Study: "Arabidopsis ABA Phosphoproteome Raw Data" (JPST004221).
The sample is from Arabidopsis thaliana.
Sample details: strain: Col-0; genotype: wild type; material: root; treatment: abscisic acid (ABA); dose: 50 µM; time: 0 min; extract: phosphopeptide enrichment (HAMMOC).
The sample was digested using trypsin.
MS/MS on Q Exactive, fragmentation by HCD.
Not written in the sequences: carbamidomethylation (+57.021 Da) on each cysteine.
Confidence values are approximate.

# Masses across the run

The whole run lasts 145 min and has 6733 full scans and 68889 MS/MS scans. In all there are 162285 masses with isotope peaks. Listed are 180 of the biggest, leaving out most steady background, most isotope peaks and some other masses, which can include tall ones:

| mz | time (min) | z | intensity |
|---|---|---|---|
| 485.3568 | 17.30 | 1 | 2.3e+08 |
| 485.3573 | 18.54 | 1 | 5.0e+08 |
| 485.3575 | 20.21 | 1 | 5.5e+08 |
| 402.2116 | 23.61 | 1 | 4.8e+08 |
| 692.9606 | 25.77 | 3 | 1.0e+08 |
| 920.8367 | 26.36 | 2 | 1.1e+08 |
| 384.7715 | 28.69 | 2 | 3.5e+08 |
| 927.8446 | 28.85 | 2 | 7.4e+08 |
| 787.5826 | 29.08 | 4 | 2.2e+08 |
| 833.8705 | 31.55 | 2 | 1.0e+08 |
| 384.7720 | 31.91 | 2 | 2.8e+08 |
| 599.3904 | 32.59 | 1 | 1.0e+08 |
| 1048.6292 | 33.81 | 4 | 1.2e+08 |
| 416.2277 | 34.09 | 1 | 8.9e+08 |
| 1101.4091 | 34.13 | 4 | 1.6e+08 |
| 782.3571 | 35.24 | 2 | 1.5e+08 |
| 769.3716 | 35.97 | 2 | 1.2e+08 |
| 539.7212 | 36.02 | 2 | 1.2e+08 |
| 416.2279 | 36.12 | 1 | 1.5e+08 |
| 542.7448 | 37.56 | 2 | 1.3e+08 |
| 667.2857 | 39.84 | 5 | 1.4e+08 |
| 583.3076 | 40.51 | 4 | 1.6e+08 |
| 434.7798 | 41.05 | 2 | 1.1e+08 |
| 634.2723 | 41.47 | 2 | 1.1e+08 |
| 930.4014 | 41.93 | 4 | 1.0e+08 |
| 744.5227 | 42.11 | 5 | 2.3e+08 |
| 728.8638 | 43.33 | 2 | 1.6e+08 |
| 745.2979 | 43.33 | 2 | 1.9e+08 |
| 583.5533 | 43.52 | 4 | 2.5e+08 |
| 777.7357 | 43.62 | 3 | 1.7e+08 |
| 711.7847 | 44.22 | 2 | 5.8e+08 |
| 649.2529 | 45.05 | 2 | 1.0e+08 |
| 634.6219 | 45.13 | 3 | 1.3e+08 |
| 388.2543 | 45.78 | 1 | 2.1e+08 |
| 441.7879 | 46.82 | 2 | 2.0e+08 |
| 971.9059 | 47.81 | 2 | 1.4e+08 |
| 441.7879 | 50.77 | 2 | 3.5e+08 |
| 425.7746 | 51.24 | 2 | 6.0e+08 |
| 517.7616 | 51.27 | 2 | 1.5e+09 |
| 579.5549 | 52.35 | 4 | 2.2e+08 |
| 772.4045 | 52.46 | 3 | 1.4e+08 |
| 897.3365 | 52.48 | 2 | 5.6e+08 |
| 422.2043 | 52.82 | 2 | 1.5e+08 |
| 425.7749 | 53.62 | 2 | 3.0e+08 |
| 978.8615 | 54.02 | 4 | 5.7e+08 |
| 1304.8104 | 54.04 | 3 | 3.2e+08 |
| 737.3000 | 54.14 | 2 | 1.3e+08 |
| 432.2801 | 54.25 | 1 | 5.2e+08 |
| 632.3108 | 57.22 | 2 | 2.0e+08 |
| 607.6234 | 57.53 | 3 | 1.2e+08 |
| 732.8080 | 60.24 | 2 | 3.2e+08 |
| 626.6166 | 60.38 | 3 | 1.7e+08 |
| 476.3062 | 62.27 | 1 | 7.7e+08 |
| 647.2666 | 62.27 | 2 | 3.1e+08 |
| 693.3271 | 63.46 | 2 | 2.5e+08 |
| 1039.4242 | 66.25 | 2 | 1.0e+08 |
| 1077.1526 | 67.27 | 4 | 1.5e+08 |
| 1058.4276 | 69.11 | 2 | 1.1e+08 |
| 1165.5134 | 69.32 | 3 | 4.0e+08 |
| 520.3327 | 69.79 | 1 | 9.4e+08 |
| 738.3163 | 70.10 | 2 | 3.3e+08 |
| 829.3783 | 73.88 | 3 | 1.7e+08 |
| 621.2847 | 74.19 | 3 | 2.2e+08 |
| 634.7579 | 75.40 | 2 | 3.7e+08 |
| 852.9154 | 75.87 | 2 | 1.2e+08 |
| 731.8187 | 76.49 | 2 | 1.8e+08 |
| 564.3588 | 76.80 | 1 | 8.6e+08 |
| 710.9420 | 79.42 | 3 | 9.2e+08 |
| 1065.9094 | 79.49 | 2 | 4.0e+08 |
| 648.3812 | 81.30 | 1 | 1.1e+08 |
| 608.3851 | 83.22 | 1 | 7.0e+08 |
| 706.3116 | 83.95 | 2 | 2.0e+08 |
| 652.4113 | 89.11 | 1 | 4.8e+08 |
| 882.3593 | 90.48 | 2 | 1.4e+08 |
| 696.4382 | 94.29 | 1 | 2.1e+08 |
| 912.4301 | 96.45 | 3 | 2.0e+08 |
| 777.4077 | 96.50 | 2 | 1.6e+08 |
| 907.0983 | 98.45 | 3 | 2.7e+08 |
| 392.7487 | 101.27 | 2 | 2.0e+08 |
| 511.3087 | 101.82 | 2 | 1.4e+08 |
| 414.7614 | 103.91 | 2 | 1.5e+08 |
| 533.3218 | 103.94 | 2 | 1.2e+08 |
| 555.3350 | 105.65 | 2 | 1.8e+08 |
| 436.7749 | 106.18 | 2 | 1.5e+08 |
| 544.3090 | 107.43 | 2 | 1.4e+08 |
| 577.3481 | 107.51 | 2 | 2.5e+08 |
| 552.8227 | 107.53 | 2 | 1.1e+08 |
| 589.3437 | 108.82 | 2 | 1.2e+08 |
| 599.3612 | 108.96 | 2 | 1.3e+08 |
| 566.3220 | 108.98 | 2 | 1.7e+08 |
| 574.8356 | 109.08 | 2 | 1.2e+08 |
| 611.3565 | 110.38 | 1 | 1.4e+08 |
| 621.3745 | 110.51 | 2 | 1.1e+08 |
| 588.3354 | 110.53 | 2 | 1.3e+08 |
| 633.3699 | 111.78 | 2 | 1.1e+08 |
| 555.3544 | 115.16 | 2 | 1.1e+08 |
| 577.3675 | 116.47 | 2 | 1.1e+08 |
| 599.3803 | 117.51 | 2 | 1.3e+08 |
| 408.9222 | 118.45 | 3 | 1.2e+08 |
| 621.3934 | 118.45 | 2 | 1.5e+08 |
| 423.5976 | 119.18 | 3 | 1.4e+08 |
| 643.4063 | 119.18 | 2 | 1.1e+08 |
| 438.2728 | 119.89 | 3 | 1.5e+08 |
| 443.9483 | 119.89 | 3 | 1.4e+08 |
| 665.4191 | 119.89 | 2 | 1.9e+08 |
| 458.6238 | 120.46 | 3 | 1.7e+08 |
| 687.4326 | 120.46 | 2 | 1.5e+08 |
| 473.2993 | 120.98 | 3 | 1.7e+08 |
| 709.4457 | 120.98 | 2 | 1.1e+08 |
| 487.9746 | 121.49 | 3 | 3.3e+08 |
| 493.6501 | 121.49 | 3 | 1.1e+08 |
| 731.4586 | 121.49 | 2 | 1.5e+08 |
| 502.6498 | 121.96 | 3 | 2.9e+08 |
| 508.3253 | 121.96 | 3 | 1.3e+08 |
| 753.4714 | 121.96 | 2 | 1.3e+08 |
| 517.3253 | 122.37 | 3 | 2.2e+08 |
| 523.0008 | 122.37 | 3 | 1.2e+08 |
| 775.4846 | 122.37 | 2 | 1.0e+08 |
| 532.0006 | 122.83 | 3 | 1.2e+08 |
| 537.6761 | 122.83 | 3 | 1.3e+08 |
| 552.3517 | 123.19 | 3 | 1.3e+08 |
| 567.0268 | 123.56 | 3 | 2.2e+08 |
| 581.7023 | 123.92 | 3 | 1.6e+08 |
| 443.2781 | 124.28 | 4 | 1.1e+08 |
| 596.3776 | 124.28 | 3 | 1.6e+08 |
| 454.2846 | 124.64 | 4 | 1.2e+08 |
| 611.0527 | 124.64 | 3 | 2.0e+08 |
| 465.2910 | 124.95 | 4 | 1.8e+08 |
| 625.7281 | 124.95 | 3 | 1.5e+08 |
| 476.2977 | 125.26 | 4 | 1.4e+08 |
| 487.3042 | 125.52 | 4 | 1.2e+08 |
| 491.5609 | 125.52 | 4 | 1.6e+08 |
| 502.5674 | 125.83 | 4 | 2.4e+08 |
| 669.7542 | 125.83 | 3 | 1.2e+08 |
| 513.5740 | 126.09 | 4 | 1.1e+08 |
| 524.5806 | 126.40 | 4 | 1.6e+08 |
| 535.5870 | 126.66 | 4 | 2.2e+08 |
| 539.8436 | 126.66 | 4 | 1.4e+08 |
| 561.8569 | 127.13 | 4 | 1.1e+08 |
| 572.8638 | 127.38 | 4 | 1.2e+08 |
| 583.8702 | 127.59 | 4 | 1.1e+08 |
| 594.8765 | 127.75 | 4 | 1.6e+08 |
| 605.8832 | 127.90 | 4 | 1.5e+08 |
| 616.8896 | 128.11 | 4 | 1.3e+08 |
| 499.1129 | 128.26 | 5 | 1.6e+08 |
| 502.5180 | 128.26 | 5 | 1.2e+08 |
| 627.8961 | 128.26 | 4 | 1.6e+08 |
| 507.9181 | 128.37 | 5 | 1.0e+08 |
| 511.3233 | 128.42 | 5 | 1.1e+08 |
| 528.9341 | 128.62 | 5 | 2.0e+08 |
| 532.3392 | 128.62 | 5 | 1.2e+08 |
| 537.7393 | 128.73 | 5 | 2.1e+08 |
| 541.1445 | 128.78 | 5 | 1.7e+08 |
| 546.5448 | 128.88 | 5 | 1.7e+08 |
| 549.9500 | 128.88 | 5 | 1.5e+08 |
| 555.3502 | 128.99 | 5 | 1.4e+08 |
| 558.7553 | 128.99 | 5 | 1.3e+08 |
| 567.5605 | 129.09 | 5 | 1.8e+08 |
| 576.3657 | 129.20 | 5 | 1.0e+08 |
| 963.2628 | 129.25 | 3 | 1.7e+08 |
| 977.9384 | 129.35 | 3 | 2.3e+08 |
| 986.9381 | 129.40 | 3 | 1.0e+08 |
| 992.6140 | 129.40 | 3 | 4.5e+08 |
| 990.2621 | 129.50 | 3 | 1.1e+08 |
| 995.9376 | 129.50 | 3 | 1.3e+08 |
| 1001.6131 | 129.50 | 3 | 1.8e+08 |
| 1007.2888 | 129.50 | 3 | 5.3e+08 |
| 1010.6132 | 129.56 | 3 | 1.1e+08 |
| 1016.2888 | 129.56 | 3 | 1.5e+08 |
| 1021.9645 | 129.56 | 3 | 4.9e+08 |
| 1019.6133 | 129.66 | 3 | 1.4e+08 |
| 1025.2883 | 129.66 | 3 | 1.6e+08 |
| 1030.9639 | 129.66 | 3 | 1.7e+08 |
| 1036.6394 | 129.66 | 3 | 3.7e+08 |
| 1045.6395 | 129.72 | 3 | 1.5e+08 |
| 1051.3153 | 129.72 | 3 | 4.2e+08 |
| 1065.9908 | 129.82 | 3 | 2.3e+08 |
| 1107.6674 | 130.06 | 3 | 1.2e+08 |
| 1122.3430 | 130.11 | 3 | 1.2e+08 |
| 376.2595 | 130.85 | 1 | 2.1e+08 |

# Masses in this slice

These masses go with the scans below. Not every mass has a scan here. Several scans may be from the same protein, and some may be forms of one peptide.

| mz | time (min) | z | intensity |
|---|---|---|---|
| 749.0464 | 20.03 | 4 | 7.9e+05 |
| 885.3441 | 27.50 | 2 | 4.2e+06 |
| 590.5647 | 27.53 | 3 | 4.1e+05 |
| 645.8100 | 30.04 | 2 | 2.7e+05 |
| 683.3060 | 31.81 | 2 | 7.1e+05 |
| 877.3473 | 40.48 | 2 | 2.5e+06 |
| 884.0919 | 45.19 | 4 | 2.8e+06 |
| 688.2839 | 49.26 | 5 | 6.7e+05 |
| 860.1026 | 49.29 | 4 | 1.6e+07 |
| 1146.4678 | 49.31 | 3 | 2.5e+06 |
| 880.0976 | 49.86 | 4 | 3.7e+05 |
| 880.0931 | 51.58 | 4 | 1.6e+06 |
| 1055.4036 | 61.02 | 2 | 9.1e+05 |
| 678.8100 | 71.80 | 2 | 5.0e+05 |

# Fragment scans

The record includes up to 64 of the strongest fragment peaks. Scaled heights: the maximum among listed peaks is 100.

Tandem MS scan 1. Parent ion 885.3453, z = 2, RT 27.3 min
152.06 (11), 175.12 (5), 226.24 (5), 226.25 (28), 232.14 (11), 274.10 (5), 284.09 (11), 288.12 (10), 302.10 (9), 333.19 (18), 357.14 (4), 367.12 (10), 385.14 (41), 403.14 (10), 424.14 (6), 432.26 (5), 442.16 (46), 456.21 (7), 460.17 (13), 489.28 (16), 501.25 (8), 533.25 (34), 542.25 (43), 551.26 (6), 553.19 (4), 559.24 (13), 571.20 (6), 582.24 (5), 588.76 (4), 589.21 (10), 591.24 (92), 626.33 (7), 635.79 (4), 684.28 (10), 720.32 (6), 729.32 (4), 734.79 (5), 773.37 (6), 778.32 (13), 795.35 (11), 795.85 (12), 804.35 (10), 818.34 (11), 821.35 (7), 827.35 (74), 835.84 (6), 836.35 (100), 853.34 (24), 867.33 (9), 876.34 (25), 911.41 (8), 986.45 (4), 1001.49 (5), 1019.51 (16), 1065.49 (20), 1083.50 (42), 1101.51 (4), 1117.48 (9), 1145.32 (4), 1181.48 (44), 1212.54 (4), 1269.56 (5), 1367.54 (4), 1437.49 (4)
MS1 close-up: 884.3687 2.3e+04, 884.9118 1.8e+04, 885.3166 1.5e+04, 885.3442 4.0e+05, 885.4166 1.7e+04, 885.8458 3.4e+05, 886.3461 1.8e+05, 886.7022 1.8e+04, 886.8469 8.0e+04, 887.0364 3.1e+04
ID: (ac)-GDSTGEPGSS(ph)M(ox)HGVTGR [medium, 70%] or (ac)-GDSTGEPGS(ph)SM(ox)HGVTGR [very low, 25%]
Fragment matches for the leading candidate:
175.12,y1+
232.14,y2+
333.19,y3+
432.26,y4+
489.28,y5+
626.33,y6+
773.37,y7+
1181.48,y11+
591.24,y11++
1367.54,y13+
684.28,y13++
734.79,y14++
778.32,y15++
302.10,b3+
403.14,b4+
460.17,b5+
589.21,b6+
1437.49,b14+
986.45,y10-H3PO4+
1083.50,y11-H3PO4+
1117.48,y11-CH4SO+
542.25,y11-H3PO4++
559.24,y11-CH4SO++
582.24,y11-H2O++
1212.54,y12-H3PO4+
1269.56,y13-H3PO4+
729.32,y15-H3PO4++
284.09,b3-H2O+
385.14,b4-H2O+
442.16,b5-H2O+
571.20,b6-H2O+
274.10,a3+
836.35,prec-H3PO4++
853.34,prec-CH4SO++
876.34,prec-H2O++
288.12,int TGE

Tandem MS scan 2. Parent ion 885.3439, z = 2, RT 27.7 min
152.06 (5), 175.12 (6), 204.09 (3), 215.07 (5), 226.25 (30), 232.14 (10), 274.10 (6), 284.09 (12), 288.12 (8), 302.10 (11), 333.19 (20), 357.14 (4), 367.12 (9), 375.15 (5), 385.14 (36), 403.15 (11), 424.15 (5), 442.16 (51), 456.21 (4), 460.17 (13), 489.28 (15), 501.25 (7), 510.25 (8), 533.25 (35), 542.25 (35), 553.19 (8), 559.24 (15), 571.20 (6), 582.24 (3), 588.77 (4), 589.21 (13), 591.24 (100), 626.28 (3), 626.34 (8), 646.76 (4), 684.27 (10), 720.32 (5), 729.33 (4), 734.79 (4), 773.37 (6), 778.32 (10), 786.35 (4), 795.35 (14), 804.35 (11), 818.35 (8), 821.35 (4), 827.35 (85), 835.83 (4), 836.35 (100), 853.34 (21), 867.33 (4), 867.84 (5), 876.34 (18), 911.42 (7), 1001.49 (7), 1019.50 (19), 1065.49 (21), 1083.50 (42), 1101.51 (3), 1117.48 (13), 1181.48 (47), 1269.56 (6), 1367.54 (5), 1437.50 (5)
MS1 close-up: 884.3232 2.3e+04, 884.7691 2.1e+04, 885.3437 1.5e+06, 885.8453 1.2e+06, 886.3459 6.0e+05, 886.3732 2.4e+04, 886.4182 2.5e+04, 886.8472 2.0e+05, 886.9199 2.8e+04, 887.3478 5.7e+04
ID: (ac)-GDSTGEPGSS(ph)M(ox)HGVTGR [medium, 75%] or (ac)-GDSTGEPGS(ph)SM(ox)HGVTGR [very low, 25%]
Fragment matches for the leading candidate:
175.12,y1+
232.14,y2+
333.19,y3+
489.28,y5+
626.34,y6+
773.37,y7+
1181.48,y11+
591.24,y11++
1367.54,y13+
684.27,y13++
734.79,y14++
778.32,y15++
835.83,y16++
215.07,b2+
302.10,b3+
403.15,b4+
460.17,b5+
589.21,b6+
1437.50,b14+
1083.50,y11-H3PO4+
1117.48,y11-CH4SO+
542.25,y11-H3PO4++
559.24,y11-CH4SO++
582.24,y11-H2O++
646.76,y12-H2O++
1269.56,y13-H3PO4+
729.33,y15-H3PO4++
284.09,b3-H2O+
385.14,b4-H2O+
442.16,b5-H2O+
571.20,b6-H2O+
274.10,a3+
375.15,a4+
836.35,prec-H3PO4++
853.34,prec-CH4SO++
876.34,prec-H2O++
288.12,int TGE

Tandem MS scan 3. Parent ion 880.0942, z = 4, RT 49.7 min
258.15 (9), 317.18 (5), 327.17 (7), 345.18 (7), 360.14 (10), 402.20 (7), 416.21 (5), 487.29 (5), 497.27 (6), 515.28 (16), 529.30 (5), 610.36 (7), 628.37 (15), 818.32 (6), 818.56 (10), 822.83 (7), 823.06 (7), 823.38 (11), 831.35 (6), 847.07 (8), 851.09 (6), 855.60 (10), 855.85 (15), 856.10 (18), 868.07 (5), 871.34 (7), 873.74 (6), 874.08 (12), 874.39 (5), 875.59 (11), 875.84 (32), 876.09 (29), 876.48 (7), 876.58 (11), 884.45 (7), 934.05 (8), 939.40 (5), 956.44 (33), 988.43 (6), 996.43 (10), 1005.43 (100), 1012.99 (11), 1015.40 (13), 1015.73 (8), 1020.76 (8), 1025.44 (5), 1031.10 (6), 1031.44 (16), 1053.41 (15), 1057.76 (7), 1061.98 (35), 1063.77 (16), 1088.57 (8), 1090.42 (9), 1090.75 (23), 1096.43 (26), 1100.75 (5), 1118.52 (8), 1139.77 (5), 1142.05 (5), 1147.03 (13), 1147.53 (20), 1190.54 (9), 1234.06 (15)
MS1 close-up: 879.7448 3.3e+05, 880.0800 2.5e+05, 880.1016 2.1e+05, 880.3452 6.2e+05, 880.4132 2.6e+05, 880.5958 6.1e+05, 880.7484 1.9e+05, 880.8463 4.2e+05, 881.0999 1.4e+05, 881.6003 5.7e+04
ID: TEEDENDDEDHEHKDDKT(ph)S(ph)PDSIVMVEAK [low, 55%]
Fragment matches:
876.48,y8+
1088.57,y10+
934.05,y23+++
1053.41,y26+++
1096.43,y27+++
360.14,b3+
1100.75,b27+++
831.35,y14-H2O++
855.60,prec-H3PO4++++
875.59,prec-H2O++++
875.84,prec-NH3++++
855.85,prec-H3PO4++++ 13C
856.10,prec-H3PO4++++ 13C2
876.09,prec-NH3++++ 13C

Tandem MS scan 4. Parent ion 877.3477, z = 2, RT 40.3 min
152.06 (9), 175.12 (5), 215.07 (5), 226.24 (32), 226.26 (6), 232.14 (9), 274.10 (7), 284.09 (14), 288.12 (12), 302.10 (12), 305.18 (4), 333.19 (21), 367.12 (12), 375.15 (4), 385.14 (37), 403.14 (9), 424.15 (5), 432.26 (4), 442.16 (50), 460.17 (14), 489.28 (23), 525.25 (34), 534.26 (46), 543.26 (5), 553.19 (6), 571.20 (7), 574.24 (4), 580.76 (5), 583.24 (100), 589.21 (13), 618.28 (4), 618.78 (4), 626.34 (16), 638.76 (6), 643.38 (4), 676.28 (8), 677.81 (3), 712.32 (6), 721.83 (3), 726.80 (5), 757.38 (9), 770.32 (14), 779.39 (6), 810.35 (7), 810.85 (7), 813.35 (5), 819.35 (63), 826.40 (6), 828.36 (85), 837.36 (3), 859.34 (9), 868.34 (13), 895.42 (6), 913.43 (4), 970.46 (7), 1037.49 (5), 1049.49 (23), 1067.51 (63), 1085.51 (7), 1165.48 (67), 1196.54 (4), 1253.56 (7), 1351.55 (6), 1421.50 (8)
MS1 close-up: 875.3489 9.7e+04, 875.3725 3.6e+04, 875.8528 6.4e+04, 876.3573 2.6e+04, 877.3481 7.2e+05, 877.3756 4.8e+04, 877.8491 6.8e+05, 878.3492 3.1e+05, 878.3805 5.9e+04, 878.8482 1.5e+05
ID: (ac)-GDSTGEPGSS(ph)MHGVTGR [fairly high, 90%] or (ac)-GDSTGEPGS(ph)SMHGVTGR [very low, 5%]
Fragment matches for the leading candidate:
175.12,y1+
232.14,y2+
333.19,y3+
432.26,y4+
489.28,y5+
626.34,y6+
757.38,y7+
1165.48,y11+
583.24,y11++
1351.55,y13+
676.28,y13++
726.80,y14++
770.32,y15++
215.07,b2+
302.10,b3+
403.14,b4+
460.17,b5+
589.21,b6+
1421.50,b14+
826.40,y8-H3PO4+
913.43,y9-H3PO4+
970.46,y10-H3PO4+
1067.51,y11-H3PO4+
534.26,y11-H3PO4++
574.24,y11-H2O++
1196.54,y12-H3PO4+
638.76,y12-H2O++
1253.56,y13-H3PO4+
677.81,y14-H3PO4++
284.09,b3-H2O+
385.14,b4-H2O+
442.16,b5-H2O+
571.20,b6-H2O+
274.10,a3+
375.15,a4+
828.36,prec-H3PO4++
868.34,prec-H2O++
288.12,int TGE

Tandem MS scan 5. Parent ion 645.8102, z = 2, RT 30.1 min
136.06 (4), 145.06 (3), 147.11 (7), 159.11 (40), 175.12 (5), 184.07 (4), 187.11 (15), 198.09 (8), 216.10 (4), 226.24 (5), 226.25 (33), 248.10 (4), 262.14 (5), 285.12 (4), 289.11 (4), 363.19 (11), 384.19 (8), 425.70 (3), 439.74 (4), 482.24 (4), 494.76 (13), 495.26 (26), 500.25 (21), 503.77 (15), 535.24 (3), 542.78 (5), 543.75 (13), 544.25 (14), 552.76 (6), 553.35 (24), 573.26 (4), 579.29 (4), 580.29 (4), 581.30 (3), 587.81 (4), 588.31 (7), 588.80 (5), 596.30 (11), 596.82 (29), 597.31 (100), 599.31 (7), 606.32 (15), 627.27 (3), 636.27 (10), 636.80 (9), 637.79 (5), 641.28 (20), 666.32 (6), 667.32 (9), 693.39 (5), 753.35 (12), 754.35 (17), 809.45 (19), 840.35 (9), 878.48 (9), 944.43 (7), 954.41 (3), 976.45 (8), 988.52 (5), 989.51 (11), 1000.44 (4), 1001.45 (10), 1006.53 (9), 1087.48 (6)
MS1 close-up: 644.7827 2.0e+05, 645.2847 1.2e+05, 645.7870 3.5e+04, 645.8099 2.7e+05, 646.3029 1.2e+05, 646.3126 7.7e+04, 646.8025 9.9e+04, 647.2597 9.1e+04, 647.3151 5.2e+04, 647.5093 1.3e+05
ID: SVQS(ph)PIVHTDK [high, 99%]
Fragment matches:
147.11,y1+
262.14,y2+
363.19,y3+
500.25,y4+
599.31,y5+
809.45,y7+
976.45,y8+
552.76,y9++
187.11,b2+
482.24,y4-H2O+
581.30,y5-H2O+
878.48,y8-H3PO4+
439.74,y8-H3PO4++
1006.53,y9-H3PO4+
1087.48,y9-NH3+
503.77,y9-H3PO4++
543.75,y9-H2O++
544.25,y9-NH3++
384.19,b4-H3PO4+
693.39,b7-H3PO4+
159.11,a2+
596.82,prec-H3PO4++
636.80,prec-H2O++

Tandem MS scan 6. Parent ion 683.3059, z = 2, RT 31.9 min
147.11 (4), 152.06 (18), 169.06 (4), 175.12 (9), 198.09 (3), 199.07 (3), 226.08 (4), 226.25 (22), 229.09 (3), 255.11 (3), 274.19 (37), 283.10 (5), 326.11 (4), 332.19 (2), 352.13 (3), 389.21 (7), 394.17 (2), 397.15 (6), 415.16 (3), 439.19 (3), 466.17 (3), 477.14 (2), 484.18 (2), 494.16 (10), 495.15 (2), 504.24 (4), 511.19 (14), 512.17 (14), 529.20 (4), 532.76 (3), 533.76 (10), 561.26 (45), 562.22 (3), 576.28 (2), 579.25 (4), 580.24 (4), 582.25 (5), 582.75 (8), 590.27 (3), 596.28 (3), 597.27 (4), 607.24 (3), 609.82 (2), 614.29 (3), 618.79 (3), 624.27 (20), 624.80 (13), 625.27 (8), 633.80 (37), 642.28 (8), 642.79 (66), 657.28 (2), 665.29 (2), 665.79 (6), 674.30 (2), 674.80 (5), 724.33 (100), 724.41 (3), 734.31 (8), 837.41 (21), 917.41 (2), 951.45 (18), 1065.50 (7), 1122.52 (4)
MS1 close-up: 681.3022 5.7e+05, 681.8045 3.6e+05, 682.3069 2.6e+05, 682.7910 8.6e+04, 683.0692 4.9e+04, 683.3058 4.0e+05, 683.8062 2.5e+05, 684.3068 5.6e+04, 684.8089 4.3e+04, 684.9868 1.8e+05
ID: EGGGNNIYGDDVR [high, 99%]
Fragment matches:
175.12,y1+
274.19,y2+
389.21,y3+
504.24,y4+
561.26,y5+
724.33,y6+
837.41,y7+
951.45,y8+
1065.50,y9+
1122.52,y10+
590.27,y11++
618.79,y12++
415.16,b5+
529.20,b6+
642.28,b7+
169.06,b2-H2O+
226.08,b3-H2O+
283.10,b4-H2O+
397.15,b5-H2O+
511.19,b6-H2O+
512.17,b6-NH3+
624.27,b7-H2O+
614.29,a7+
674.30,prec-H2O++
674.80,prec-NH3++
229.09,int NN

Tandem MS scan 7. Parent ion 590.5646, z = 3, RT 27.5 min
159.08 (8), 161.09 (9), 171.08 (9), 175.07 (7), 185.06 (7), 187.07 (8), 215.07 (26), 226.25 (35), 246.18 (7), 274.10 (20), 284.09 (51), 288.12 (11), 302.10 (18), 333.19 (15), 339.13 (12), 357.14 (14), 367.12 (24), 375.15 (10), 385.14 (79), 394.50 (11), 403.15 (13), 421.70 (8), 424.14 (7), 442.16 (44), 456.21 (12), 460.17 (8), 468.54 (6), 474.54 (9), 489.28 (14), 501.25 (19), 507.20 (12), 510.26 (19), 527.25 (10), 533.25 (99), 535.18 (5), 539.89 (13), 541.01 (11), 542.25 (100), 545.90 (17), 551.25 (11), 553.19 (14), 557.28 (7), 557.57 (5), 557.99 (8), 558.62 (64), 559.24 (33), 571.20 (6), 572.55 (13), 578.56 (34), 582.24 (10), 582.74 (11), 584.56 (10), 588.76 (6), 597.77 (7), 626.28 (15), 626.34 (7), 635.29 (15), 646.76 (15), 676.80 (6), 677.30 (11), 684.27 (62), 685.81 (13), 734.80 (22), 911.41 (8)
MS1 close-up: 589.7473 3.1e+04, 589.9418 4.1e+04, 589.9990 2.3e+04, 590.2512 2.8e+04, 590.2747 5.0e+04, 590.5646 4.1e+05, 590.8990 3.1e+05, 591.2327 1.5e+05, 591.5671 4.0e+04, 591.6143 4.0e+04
Compared with scan 4, this peptide measures about 15.99 Da heavier. Recurring here: that scan's b2+, b3+, b4+, b5+, y3+, y5+ and y6+. Shifted by that mass, divided by the ion's charge: scan 4's y13++ to 684.27, y14++ to 734.80.
ID: (ac)-GDSTGEPGSS(ph)M(ox)HGVTGR [fairly high, 90%] or (ac)-GDSTGEPGS(ph)SM(ox)HGVTGR [very low, 10%]
Fragment matches for the leading candidate:
333.19,y3+
489.28,y5+
626.34,y6+
684.27,y13++
734.80,y14++
215.07,b2+
302.10,b3+
403.15,b4+
460.17,b5+
421.70,y8-H3PO4++
542.25,y11-H3PO4++
582.24,y11-H2O++
646.76,y12-H2O++
635.29,y13-H3PO4++
685.81,y14-H3PO4++
284.09,b3-H2O+
385.14,b4-H2O+
442.16,b5-H2O+
571.20,b6-H2O+
187.07,a2+
274.10,a3+
375.15,a4+
584.56,prec-H2O+++
159.08,int TG
288.12,int TGE
582.74,y11-H2O++ 13C

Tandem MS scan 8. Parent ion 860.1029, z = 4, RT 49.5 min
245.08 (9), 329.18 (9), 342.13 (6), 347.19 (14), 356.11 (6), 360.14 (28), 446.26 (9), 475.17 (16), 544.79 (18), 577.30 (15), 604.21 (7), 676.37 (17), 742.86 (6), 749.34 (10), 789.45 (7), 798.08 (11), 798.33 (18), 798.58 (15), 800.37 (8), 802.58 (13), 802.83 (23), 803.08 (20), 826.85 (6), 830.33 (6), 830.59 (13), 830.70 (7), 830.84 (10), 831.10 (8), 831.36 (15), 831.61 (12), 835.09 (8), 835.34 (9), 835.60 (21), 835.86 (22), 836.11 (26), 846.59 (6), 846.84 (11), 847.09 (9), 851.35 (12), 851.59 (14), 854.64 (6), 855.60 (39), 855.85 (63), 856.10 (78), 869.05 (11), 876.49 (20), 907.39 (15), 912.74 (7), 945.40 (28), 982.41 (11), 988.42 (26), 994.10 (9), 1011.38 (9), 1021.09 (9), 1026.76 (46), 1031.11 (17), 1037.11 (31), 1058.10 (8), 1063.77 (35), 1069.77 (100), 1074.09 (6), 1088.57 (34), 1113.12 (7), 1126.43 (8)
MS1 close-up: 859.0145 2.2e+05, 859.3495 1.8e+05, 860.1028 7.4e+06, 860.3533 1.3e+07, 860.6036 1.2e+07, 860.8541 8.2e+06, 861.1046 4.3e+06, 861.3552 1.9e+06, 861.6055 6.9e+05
ID: TEEDENDDEDHEHKDDKTS(ph)PDSIVMVEAK [fairly high, 85%] or TEEDENDDEDHEHKDDKT(ph)SPDSIVMVEAK [very low, 10%]
Fragment matches for the leading candidate:
347.19,y3+
446.26,y4+
577.30,y5+
676.37,y6+
789.45,y7+
876.49,y8+
1088.57,y10+
544.79,y10++
742.86,y13++
800.37,y14++
749.34,y19+++
830.70,y21+++
869.05,y22+++
907.39,y23+++
945.40,y24+++
988.42,y25+++
1026.76,y26+++
1069.77,y27+++
802.58,y27++++
360.14,b3+
475.17,b4+
604.21,b5+
854.64,b21+++
1074.09,b27+++
329.18,y3-H2O+
342.13,b3-H2O+
1126.43,b19-H3PO4++
835.60,prec-H3PO4++++
855.60,prec-H2O++++
855.85,prec-NH3++++
245.08,int ED
802.83,y27++++ 13C
803.08,y27++++ 13C2
835.86,prec-H3PO4++++ 13C
836.11,prec-H3PO4++++ 13C2
856.10,prec-NH3++++ 13C

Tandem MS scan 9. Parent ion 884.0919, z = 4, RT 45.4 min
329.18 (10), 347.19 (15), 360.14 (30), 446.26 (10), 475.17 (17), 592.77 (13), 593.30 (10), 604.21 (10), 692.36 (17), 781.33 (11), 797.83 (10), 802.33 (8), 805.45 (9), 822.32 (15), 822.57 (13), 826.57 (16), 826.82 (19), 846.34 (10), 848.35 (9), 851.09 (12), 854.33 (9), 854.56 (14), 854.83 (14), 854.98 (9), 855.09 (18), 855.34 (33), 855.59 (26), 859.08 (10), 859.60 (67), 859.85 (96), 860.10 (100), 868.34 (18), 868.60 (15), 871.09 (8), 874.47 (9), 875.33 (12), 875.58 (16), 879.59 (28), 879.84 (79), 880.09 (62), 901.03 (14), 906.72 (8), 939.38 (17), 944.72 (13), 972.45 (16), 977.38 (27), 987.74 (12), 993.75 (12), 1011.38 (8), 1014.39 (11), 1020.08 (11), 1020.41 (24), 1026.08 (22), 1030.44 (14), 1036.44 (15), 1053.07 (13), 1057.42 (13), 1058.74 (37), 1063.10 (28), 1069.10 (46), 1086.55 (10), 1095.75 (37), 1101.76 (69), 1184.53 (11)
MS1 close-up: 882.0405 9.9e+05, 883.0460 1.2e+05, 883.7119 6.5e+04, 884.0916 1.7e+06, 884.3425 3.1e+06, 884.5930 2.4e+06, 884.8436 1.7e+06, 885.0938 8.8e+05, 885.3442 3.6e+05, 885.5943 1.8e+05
Relative to scan 8, the neutral mass is about 95.96 Da heavier. The peaks in common include that scan's b3+, b4+, b5+, y3+ and y4+. Moved by the same mass, divided by the ion's charge: scan 8's y8+ to 972.45, y10+ to 1184.53, y10++ to 592.77, y14++ to 848.35, y19+++ to 781.33.
ID: TEEDENDDEDHEHKDDKTS(ph)PDS(ph)IVM(ox)VEAK [medium, 80%] or TEEDENDDEDHEHKDDKT(ph)SPDS(ph)IVM(ox)VEAK [very low, 15%]
Fragment matches for the leading candidate:
347.19,y3+
446.26,y4+
692.36,y6+
805.45,y7+
972.45,y8+
1184.53,y10+
592.77,y10++
848.35,y14++
781.33,y19+++
901.03,y22+++
939.38,y23+++
977.38,y24+++
1020.41,y25+++
1058.74,y26+++
1101.76,y27+++
826.57,y27++++
360.14,b3+
475.17,b4+
604.21,b5+
329.18,y3-H2O+
874.47,y8-H3PO4+
1086.55,y10-H3PO4+
859.60,prec-H3PO4++++
879.59,prec-H2O++++
879.84,prec-NH3++++
826.82,y27++++ 13C
859.85,prec-H3PO4++++ 13C
860.10,prec-H3PO4++++ 13C2
880.09,prec-NH3++++ 13C

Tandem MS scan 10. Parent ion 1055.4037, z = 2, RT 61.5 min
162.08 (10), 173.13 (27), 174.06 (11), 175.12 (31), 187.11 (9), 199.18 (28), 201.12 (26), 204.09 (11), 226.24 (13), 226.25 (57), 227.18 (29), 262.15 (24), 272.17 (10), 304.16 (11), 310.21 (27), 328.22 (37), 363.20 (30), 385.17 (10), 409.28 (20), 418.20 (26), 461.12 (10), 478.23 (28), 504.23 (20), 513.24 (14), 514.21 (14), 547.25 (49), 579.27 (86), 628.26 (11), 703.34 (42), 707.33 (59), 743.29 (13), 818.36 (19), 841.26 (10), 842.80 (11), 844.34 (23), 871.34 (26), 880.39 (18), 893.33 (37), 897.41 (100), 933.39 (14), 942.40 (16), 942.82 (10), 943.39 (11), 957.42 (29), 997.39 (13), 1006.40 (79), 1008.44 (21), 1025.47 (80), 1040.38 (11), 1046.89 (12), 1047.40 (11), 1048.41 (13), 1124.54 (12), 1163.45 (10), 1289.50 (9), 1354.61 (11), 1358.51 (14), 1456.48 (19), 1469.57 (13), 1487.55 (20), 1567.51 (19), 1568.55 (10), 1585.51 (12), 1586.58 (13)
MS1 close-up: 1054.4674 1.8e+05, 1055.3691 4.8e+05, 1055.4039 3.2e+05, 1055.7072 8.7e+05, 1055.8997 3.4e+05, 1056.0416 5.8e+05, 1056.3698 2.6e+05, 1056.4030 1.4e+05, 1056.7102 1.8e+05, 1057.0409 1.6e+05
ID: LITVES(ph)GS(ph)DDDDGVENER [high, 99%]
Fragment matches:
175.12,y1+
304.16,y2+
418.20,y3+
547.25,y4+
703.34,y6+
818.36,y7+
933.39,y8+
1163.45,y10+
227.18,b2+
328.22,b3+
1289.50,y12-H3PO4+
1456.48,y13-H3PO4+
842.80,y15-H3PO4++
893.33,y16-H3PO4++
310.21,b3-H2O+
409.28,b4-H2O+
199.18,a2+
1006.40,prec-H3PO4++
1046.89,prec-NH3++
461.12,int DDDD

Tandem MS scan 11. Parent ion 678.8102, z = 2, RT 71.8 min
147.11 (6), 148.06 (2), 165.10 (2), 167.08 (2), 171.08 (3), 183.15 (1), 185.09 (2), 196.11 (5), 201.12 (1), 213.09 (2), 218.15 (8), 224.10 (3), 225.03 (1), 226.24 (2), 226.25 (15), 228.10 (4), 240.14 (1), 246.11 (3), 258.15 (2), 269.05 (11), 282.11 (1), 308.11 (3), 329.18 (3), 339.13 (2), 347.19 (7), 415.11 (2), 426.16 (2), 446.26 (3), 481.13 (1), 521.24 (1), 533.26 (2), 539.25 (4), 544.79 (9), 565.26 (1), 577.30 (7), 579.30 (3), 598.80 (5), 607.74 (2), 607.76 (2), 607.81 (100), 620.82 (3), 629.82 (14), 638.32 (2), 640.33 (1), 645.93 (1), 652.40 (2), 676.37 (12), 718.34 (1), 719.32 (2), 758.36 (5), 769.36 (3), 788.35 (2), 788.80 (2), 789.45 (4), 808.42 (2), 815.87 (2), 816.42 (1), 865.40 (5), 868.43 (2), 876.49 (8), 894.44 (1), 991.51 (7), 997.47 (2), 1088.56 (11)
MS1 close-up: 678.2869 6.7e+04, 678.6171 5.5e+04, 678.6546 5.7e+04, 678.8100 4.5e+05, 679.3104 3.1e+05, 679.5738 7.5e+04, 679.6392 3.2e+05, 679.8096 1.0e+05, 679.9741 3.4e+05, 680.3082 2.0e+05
Against scan 8, the neutral mass is about 2080.78 Da lighter. Recurring here: scan 8's y3+, y4+, y5+, y6+, y7+, y8+, y10+ and y10++.
ID: TS(ph)PDSIVMVEAK [high, 98%]
Fragment matches:
147.11,y1+
218.15,y2+
347.19,y3+
446.26,y4+
577.30,y5+
676.37,y6+
789.45,y7+
876.49,y8+
991.51,y9+
1088.56,y10+
544.79,y10++
269.05,b2+
481.13,b4+
201.12,y2-NH3+
329.18,y3-H2O+
579.30,y11-H3PO4++
171.08,b2-H3PO4+
629.82,prec-H3PO4++

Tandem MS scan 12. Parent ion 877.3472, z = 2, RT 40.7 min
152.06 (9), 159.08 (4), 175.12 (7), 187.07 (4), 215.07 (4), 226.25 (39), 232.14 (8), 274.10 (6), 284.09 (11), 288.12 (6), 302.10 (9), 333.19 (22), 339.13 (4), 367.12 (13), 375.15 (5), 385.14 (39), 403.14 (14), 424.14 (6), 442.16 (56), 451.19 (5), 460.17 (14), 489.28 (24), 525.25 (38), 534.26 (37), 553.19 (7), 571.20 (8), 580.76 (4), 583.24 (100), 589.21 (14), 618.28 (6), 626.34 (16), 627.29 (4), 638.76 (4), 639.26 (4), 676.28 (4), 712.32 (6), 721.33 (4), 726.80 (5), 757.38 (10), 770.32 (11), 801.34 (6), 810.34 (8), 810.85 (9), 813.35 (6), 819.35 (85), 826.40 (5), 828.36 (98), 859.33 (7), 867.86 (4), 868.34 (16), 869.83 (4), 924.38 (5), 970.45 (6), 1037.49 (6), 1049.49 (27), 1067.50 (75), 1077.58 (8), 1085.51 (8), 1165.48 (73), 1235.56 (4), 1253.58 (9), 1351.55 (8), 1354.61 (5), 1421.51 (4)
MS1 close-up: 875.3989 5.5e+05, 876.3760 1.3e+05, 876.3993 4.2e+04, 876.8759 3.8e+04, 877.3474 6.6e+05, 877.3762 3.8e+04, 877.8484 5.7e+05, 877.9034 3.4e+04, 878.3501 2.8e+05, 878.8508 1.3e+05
Same precursor as scan 4 and at about the same time. The peaks in common include that scan's y6+, y7+, y11+, y11++, y13+, y13++, y14++ and y15++.
ID: (ac)-GDSTGEPGSS(ph)MHGVTGR [high, 98%]
Fragment matches:
175.12,y1+
232.14,y2+
333.19,y3+
489.28,y5+
626.34,y6+
757.38,y7+
924.38,y8+
1165.48,y11+
583.24,y11++
1351.55,y13+
676.28,y13++
726.80,y14++
770.32,y15++
215.07,b2+
302.10,b3+
403.14,b4+
460.17,b5+
589.21,b6+
1421.51,b14+
826.40,y8-H3PO4+
970.45,y10-H3PO4+
1067.50,y11-H3PO4+
534.26,y11-H3PO4++
638.76,y12-H2O++
1253.58,y13-H3PO4+
627.29,y13-H3PO4++
1354.61,y14-H3PO4+
721.33,y15-H3PO4++
284.09,b3-H2O+
385.14,b4-H2O+
442.16,b5-H2O+
571.20,b6-H2O+
187.07,a2+
274.10,a3+
375.15,a4+
828.36,prec-H3PO4++
868.34,prec-H2O++
159.08,int TG
288.12,int TGE
639.26,y12-H2O++ 13C

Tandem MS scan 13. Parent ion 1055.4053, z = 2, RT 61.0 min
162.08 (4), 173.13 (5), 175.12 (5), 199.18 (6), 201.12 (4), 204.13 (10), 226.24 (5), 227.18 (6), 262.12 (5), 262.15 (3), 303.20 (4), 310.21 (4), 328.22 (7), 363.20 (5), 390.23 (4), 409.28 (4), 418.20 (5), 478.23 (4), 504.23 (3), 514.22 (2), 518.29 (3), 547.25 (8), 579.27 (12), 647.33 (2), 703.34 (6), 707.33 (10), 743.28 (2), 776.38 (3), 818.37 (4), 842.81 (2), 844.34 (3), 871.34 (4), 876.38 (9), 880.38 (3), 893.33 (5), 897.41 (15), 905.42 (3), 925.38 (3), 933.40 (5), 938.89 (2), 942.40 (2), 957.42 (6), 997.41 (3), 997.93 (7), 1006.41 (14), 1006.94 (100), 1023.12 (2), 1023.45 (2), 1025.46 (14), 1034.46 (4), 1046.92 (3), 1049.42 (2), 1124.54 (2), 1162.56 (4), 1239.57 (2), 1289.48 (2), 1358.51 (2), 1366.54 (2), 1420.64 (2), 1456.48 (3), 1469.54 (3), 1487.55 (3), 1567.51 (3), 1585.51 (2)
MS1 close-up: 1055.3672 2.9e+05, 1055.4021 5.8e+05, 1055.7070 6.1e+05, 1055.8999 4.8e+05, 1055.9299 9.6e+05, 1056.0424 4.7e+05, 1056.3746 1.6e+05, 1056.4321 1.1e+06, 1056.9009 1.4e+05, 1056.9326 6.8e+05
The same precursor as scan 10 and at about the same time. Recurring here: scan 10's b2+, b3+, y1+, y3+, y4+, y6+, y7+ and y8+.
ID: LITVES(ph)GS(ph)DDDDGVENER [fairly high, 90%]
Fragment matches:
175.12,y1+
418.20,y3+
547.25,y4+
703.34,y6+
818.37,y7+
933.40,y8+
227.18,b2+
328.22,b3+
1289.48,y12-H3PO4+
1456.48,y13-H3PO4+
842.81,y15-H3PO4++
893.33,y16-H3PO4++
310.21,b3-H2O+
409.28,b4-H2O+
199.18,a2+
1006.41,prec-H3PO4++

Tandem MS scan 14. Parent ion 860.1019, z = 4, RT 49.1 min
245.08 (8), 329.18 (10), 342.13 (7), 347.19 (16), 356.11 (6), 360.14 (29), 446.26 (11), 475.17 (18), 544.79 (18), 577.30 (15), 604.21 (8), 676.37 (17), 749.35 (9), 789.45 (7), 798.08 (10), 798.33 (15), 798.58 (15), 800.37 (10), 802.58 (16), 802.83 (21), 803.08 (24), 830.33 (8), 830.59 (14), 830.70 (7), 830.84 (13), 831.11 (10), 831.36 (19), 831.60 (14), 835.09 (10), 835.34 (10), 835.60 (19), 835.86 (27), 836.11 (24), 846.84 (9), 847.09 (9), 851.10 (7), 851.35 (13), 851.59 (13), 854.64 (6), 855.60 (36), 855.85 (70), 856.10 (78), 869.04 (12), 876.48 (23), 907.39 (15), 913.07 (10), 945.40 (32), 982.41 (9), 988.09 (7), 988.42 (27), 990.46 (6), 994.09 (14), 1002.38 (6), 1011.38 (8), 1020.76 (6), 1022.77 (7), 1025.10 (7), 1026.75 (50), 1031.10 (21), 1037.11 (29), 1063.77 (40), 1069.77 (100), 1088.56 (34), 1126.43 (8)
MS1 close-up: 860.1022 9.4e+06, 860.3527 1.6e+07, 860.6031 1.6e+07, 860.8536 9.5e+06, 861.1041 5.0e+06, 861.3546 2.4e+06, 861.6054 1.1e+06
The same precursor as scan 8 and at about the same time. The peaks in common include scan 8's y21+++, y22+++, y23+++, y24+++, y25+++, y26+++, y27+++ and y27++++.
ID: TEEDENDDEDHEHKDDKTS(ph)PDSIVMVEAK [fairly high, 85%] or TEEDENDDEDHEHKDDKT(ph)SPDSIVMVEAK [very low, 15%]
Fragment matches for the leading candidate:
347.19,y3+
446.26,y4+
577.30,y5+
676.37,y6+
789.45,y7+
876.48,y8+
1088.56,y10+
544.79,y10++
800.37,y14++
990.46,y17++
749.35,y19+++
830.70,y21+++
869.04,y22+++
907.39,y23+++
945.40,y24+++
988.42,y25+++
1026.75,y26+++
1069.77,y27+++
802.58,y27++++
360.14,b3+
475.17,b4+
604.21,b5+
854.64,b21+++
329.18,y3-H2O+
342.13,b3-H2O+
1126.43,b19-H3PO4++
835.60,prec-H3PO4++++
855.60,prec-H2O++++
855.85,prec-NH3++++
245.08,int ED
802.83,y27++++ 13C
803.08,y27++++ 13C2
835.86,prec-H3PO4++++ 13C
836.11,prec-H3PO4++++ 13C2
856.10,prec-NH3++++ 13C

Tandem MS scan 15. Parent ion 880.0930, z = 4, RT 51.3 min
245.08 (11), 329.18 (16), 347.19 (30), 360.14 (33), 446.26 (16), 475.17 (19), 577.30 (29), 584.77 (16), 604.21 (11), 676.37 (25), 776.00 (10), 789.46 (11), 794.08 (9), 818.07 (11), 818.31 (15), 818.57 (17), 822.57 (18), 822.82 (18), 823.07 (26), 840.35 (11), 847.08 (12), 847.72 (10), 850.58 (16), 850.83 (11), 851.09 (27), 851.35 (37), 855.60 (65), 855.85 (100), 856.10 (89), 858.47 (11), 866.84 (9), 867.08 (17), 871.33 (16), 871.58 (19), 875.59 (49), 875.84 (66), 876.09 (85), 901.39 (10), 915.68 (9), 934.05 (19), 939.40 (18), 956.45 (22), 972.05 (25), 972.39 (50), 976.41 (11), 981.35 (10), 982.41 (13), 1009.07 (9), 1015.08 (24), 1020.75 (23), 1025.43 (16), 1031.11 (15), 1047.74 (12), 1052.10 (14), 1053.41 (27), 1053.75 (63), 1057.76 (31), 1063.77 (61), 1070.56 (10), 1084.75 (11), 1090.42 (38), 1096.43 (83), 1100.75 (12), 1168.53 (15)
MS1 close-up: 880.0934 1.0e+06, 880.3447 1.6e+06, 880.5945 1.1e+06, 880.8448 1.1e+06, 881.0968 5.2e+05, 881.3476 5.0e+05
Relative to scan 8, the neutral mass is about 79.96 Da heavier. Shared peaks include that scan's b3+, b4+, b5+, y3+, y4+, y5+, y6+ and y7+. Shifted by that mass, divided by the ion's charge: that scan's b27+++ to 1100.75, y8+ to 956.45, y10+ to 1168.53, y10++ to 584.77, y14++ to 840.35.
ID: TEEDENDDEDHEHKDDKTS(ph)PDS(ph)IVMVEAK [medium, 80%] or TEEDENDDEDHEHKDDKT(ph)SPDS(ph)IVMVEAK [very low, 15%]
Fragment matches for the leading candidate:
347.19,y3+
446.26,y4+
577.30,y5+
676.37,y6+
789.46,y7+
956.45,y8+
1168.53,y10+
584.77,y10++
840.35,y14++
776.00,y19+++
934.05,y23+++
972.05,y24+++
1015.08,y25+++
1053.41,y26+++
1096.43,y27+++
822.57,y27++++
360.14,b3+
475.17,b4+
604.21,b5+
1100.75,b27+++
329.18,y3-H2O+
858.47,y8-H3PO4+
1070.56,y10-H3PO4+
855.60,prec-H3PO4++++
875.59,prec-H2O++++
875.84,prec-NH3++++
822.82,y27++++ 13C
823.07,y27++++ 13C2
855.85,prec-H3PO4++++ 13C
856.10,prec-H3PO4++++ 13C2
876.09,prec-NH3++++ 13C
972.39,y24+++ 13C
1053.75,y26+++ 13C

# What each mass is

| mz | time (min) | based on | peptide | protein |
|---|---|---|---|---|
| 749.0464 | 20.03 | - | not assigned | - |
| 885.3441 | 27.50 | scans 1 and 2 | (ac)-GDSTGEPGSS(ph)M(ox)HGVTGR (site uncertain) | NRT2.1 |
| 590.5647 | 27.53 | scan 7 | (ac)-GDSTGEPGSS(ph)M(ox)HGVTGR (site uncertain) | NRT2.1 |
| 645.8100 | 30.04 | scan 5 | SVQS(ph)PIVHTDK | NRT2.1 |
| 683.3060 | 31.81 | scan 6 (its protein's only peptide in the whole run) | EGGGNNIYGDDVR | GSH2 (rests on one peptide) |
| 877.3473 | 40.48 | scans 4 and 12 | (ac)-GDSTGEPGSS(ph)MHGVTGR | NRT2.1 |
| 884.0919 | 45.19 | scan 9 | TEEDENDDEDHEHKDDKTS(ph)PDS(ph)IVM(ox)VEAK (site uncertain) | Similarity to heat shock protein (Q9FND5) |
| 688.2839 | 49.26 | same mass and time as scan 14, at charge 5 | TEEDENDDEDHEHKDDKTS(ph)PDSIVMVEAK (site uncertain) | Similarity to heat shock protein (Q9FND5) |
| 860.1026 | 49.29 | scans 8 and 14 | TEEDENDDEDHEHKDDKTS(ph)PDSIVMVEAK (site uncertain) | Similarity to heat shock protein (Q9FND5) |
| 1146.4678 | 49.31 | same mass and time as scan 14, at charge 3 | TEEDENDDEDHEHKDDKTS(ph)PDSIVMVEAK (site uncertain) | Similarity to heat shock protein (Q9FND5) |
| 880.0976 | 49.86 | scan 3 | TEEDENDDEDHEHKDDKT(ph)S(ph)PDSIVMVEAK (uncertain) | Similarity to heat shock protein (Q9FND5), if the peptide is right |
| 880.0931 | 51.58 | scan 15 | TEEDENDDEDHEHKDDKTS(ph)PDS(ph)IVMVEAK (site uncertain) | Similarity to heat shock protein (Q9FND5) |
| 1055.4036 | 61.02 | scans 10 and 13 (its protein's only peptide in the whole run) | LITVES(ph)GS(ph)DDDDGVENER | Uncharacterized protein T22D6_80 (Q9LEZ2) (rests on one peptide) |
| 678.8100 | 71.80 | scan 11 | TS(ph)PDSIVMVEAK | Similarity to heat shock protein (Q9FND5) |

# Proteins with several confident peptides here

- Scans 1, 2, 4, 5, 7 and 12: 2 peptides of High-affinity nitrate transporter 2.1 (NRT2.1, O82811). These scans cover residues 2-18 and 25-35 of its 530 residues.
- Scans 8, 9, 11, 14 and 15: 2 peptides of Similarity to heat shock protein (Q9FND5). These scans cover residues 2834-2862 of its 2910 residues. Scan 3 may belong here too.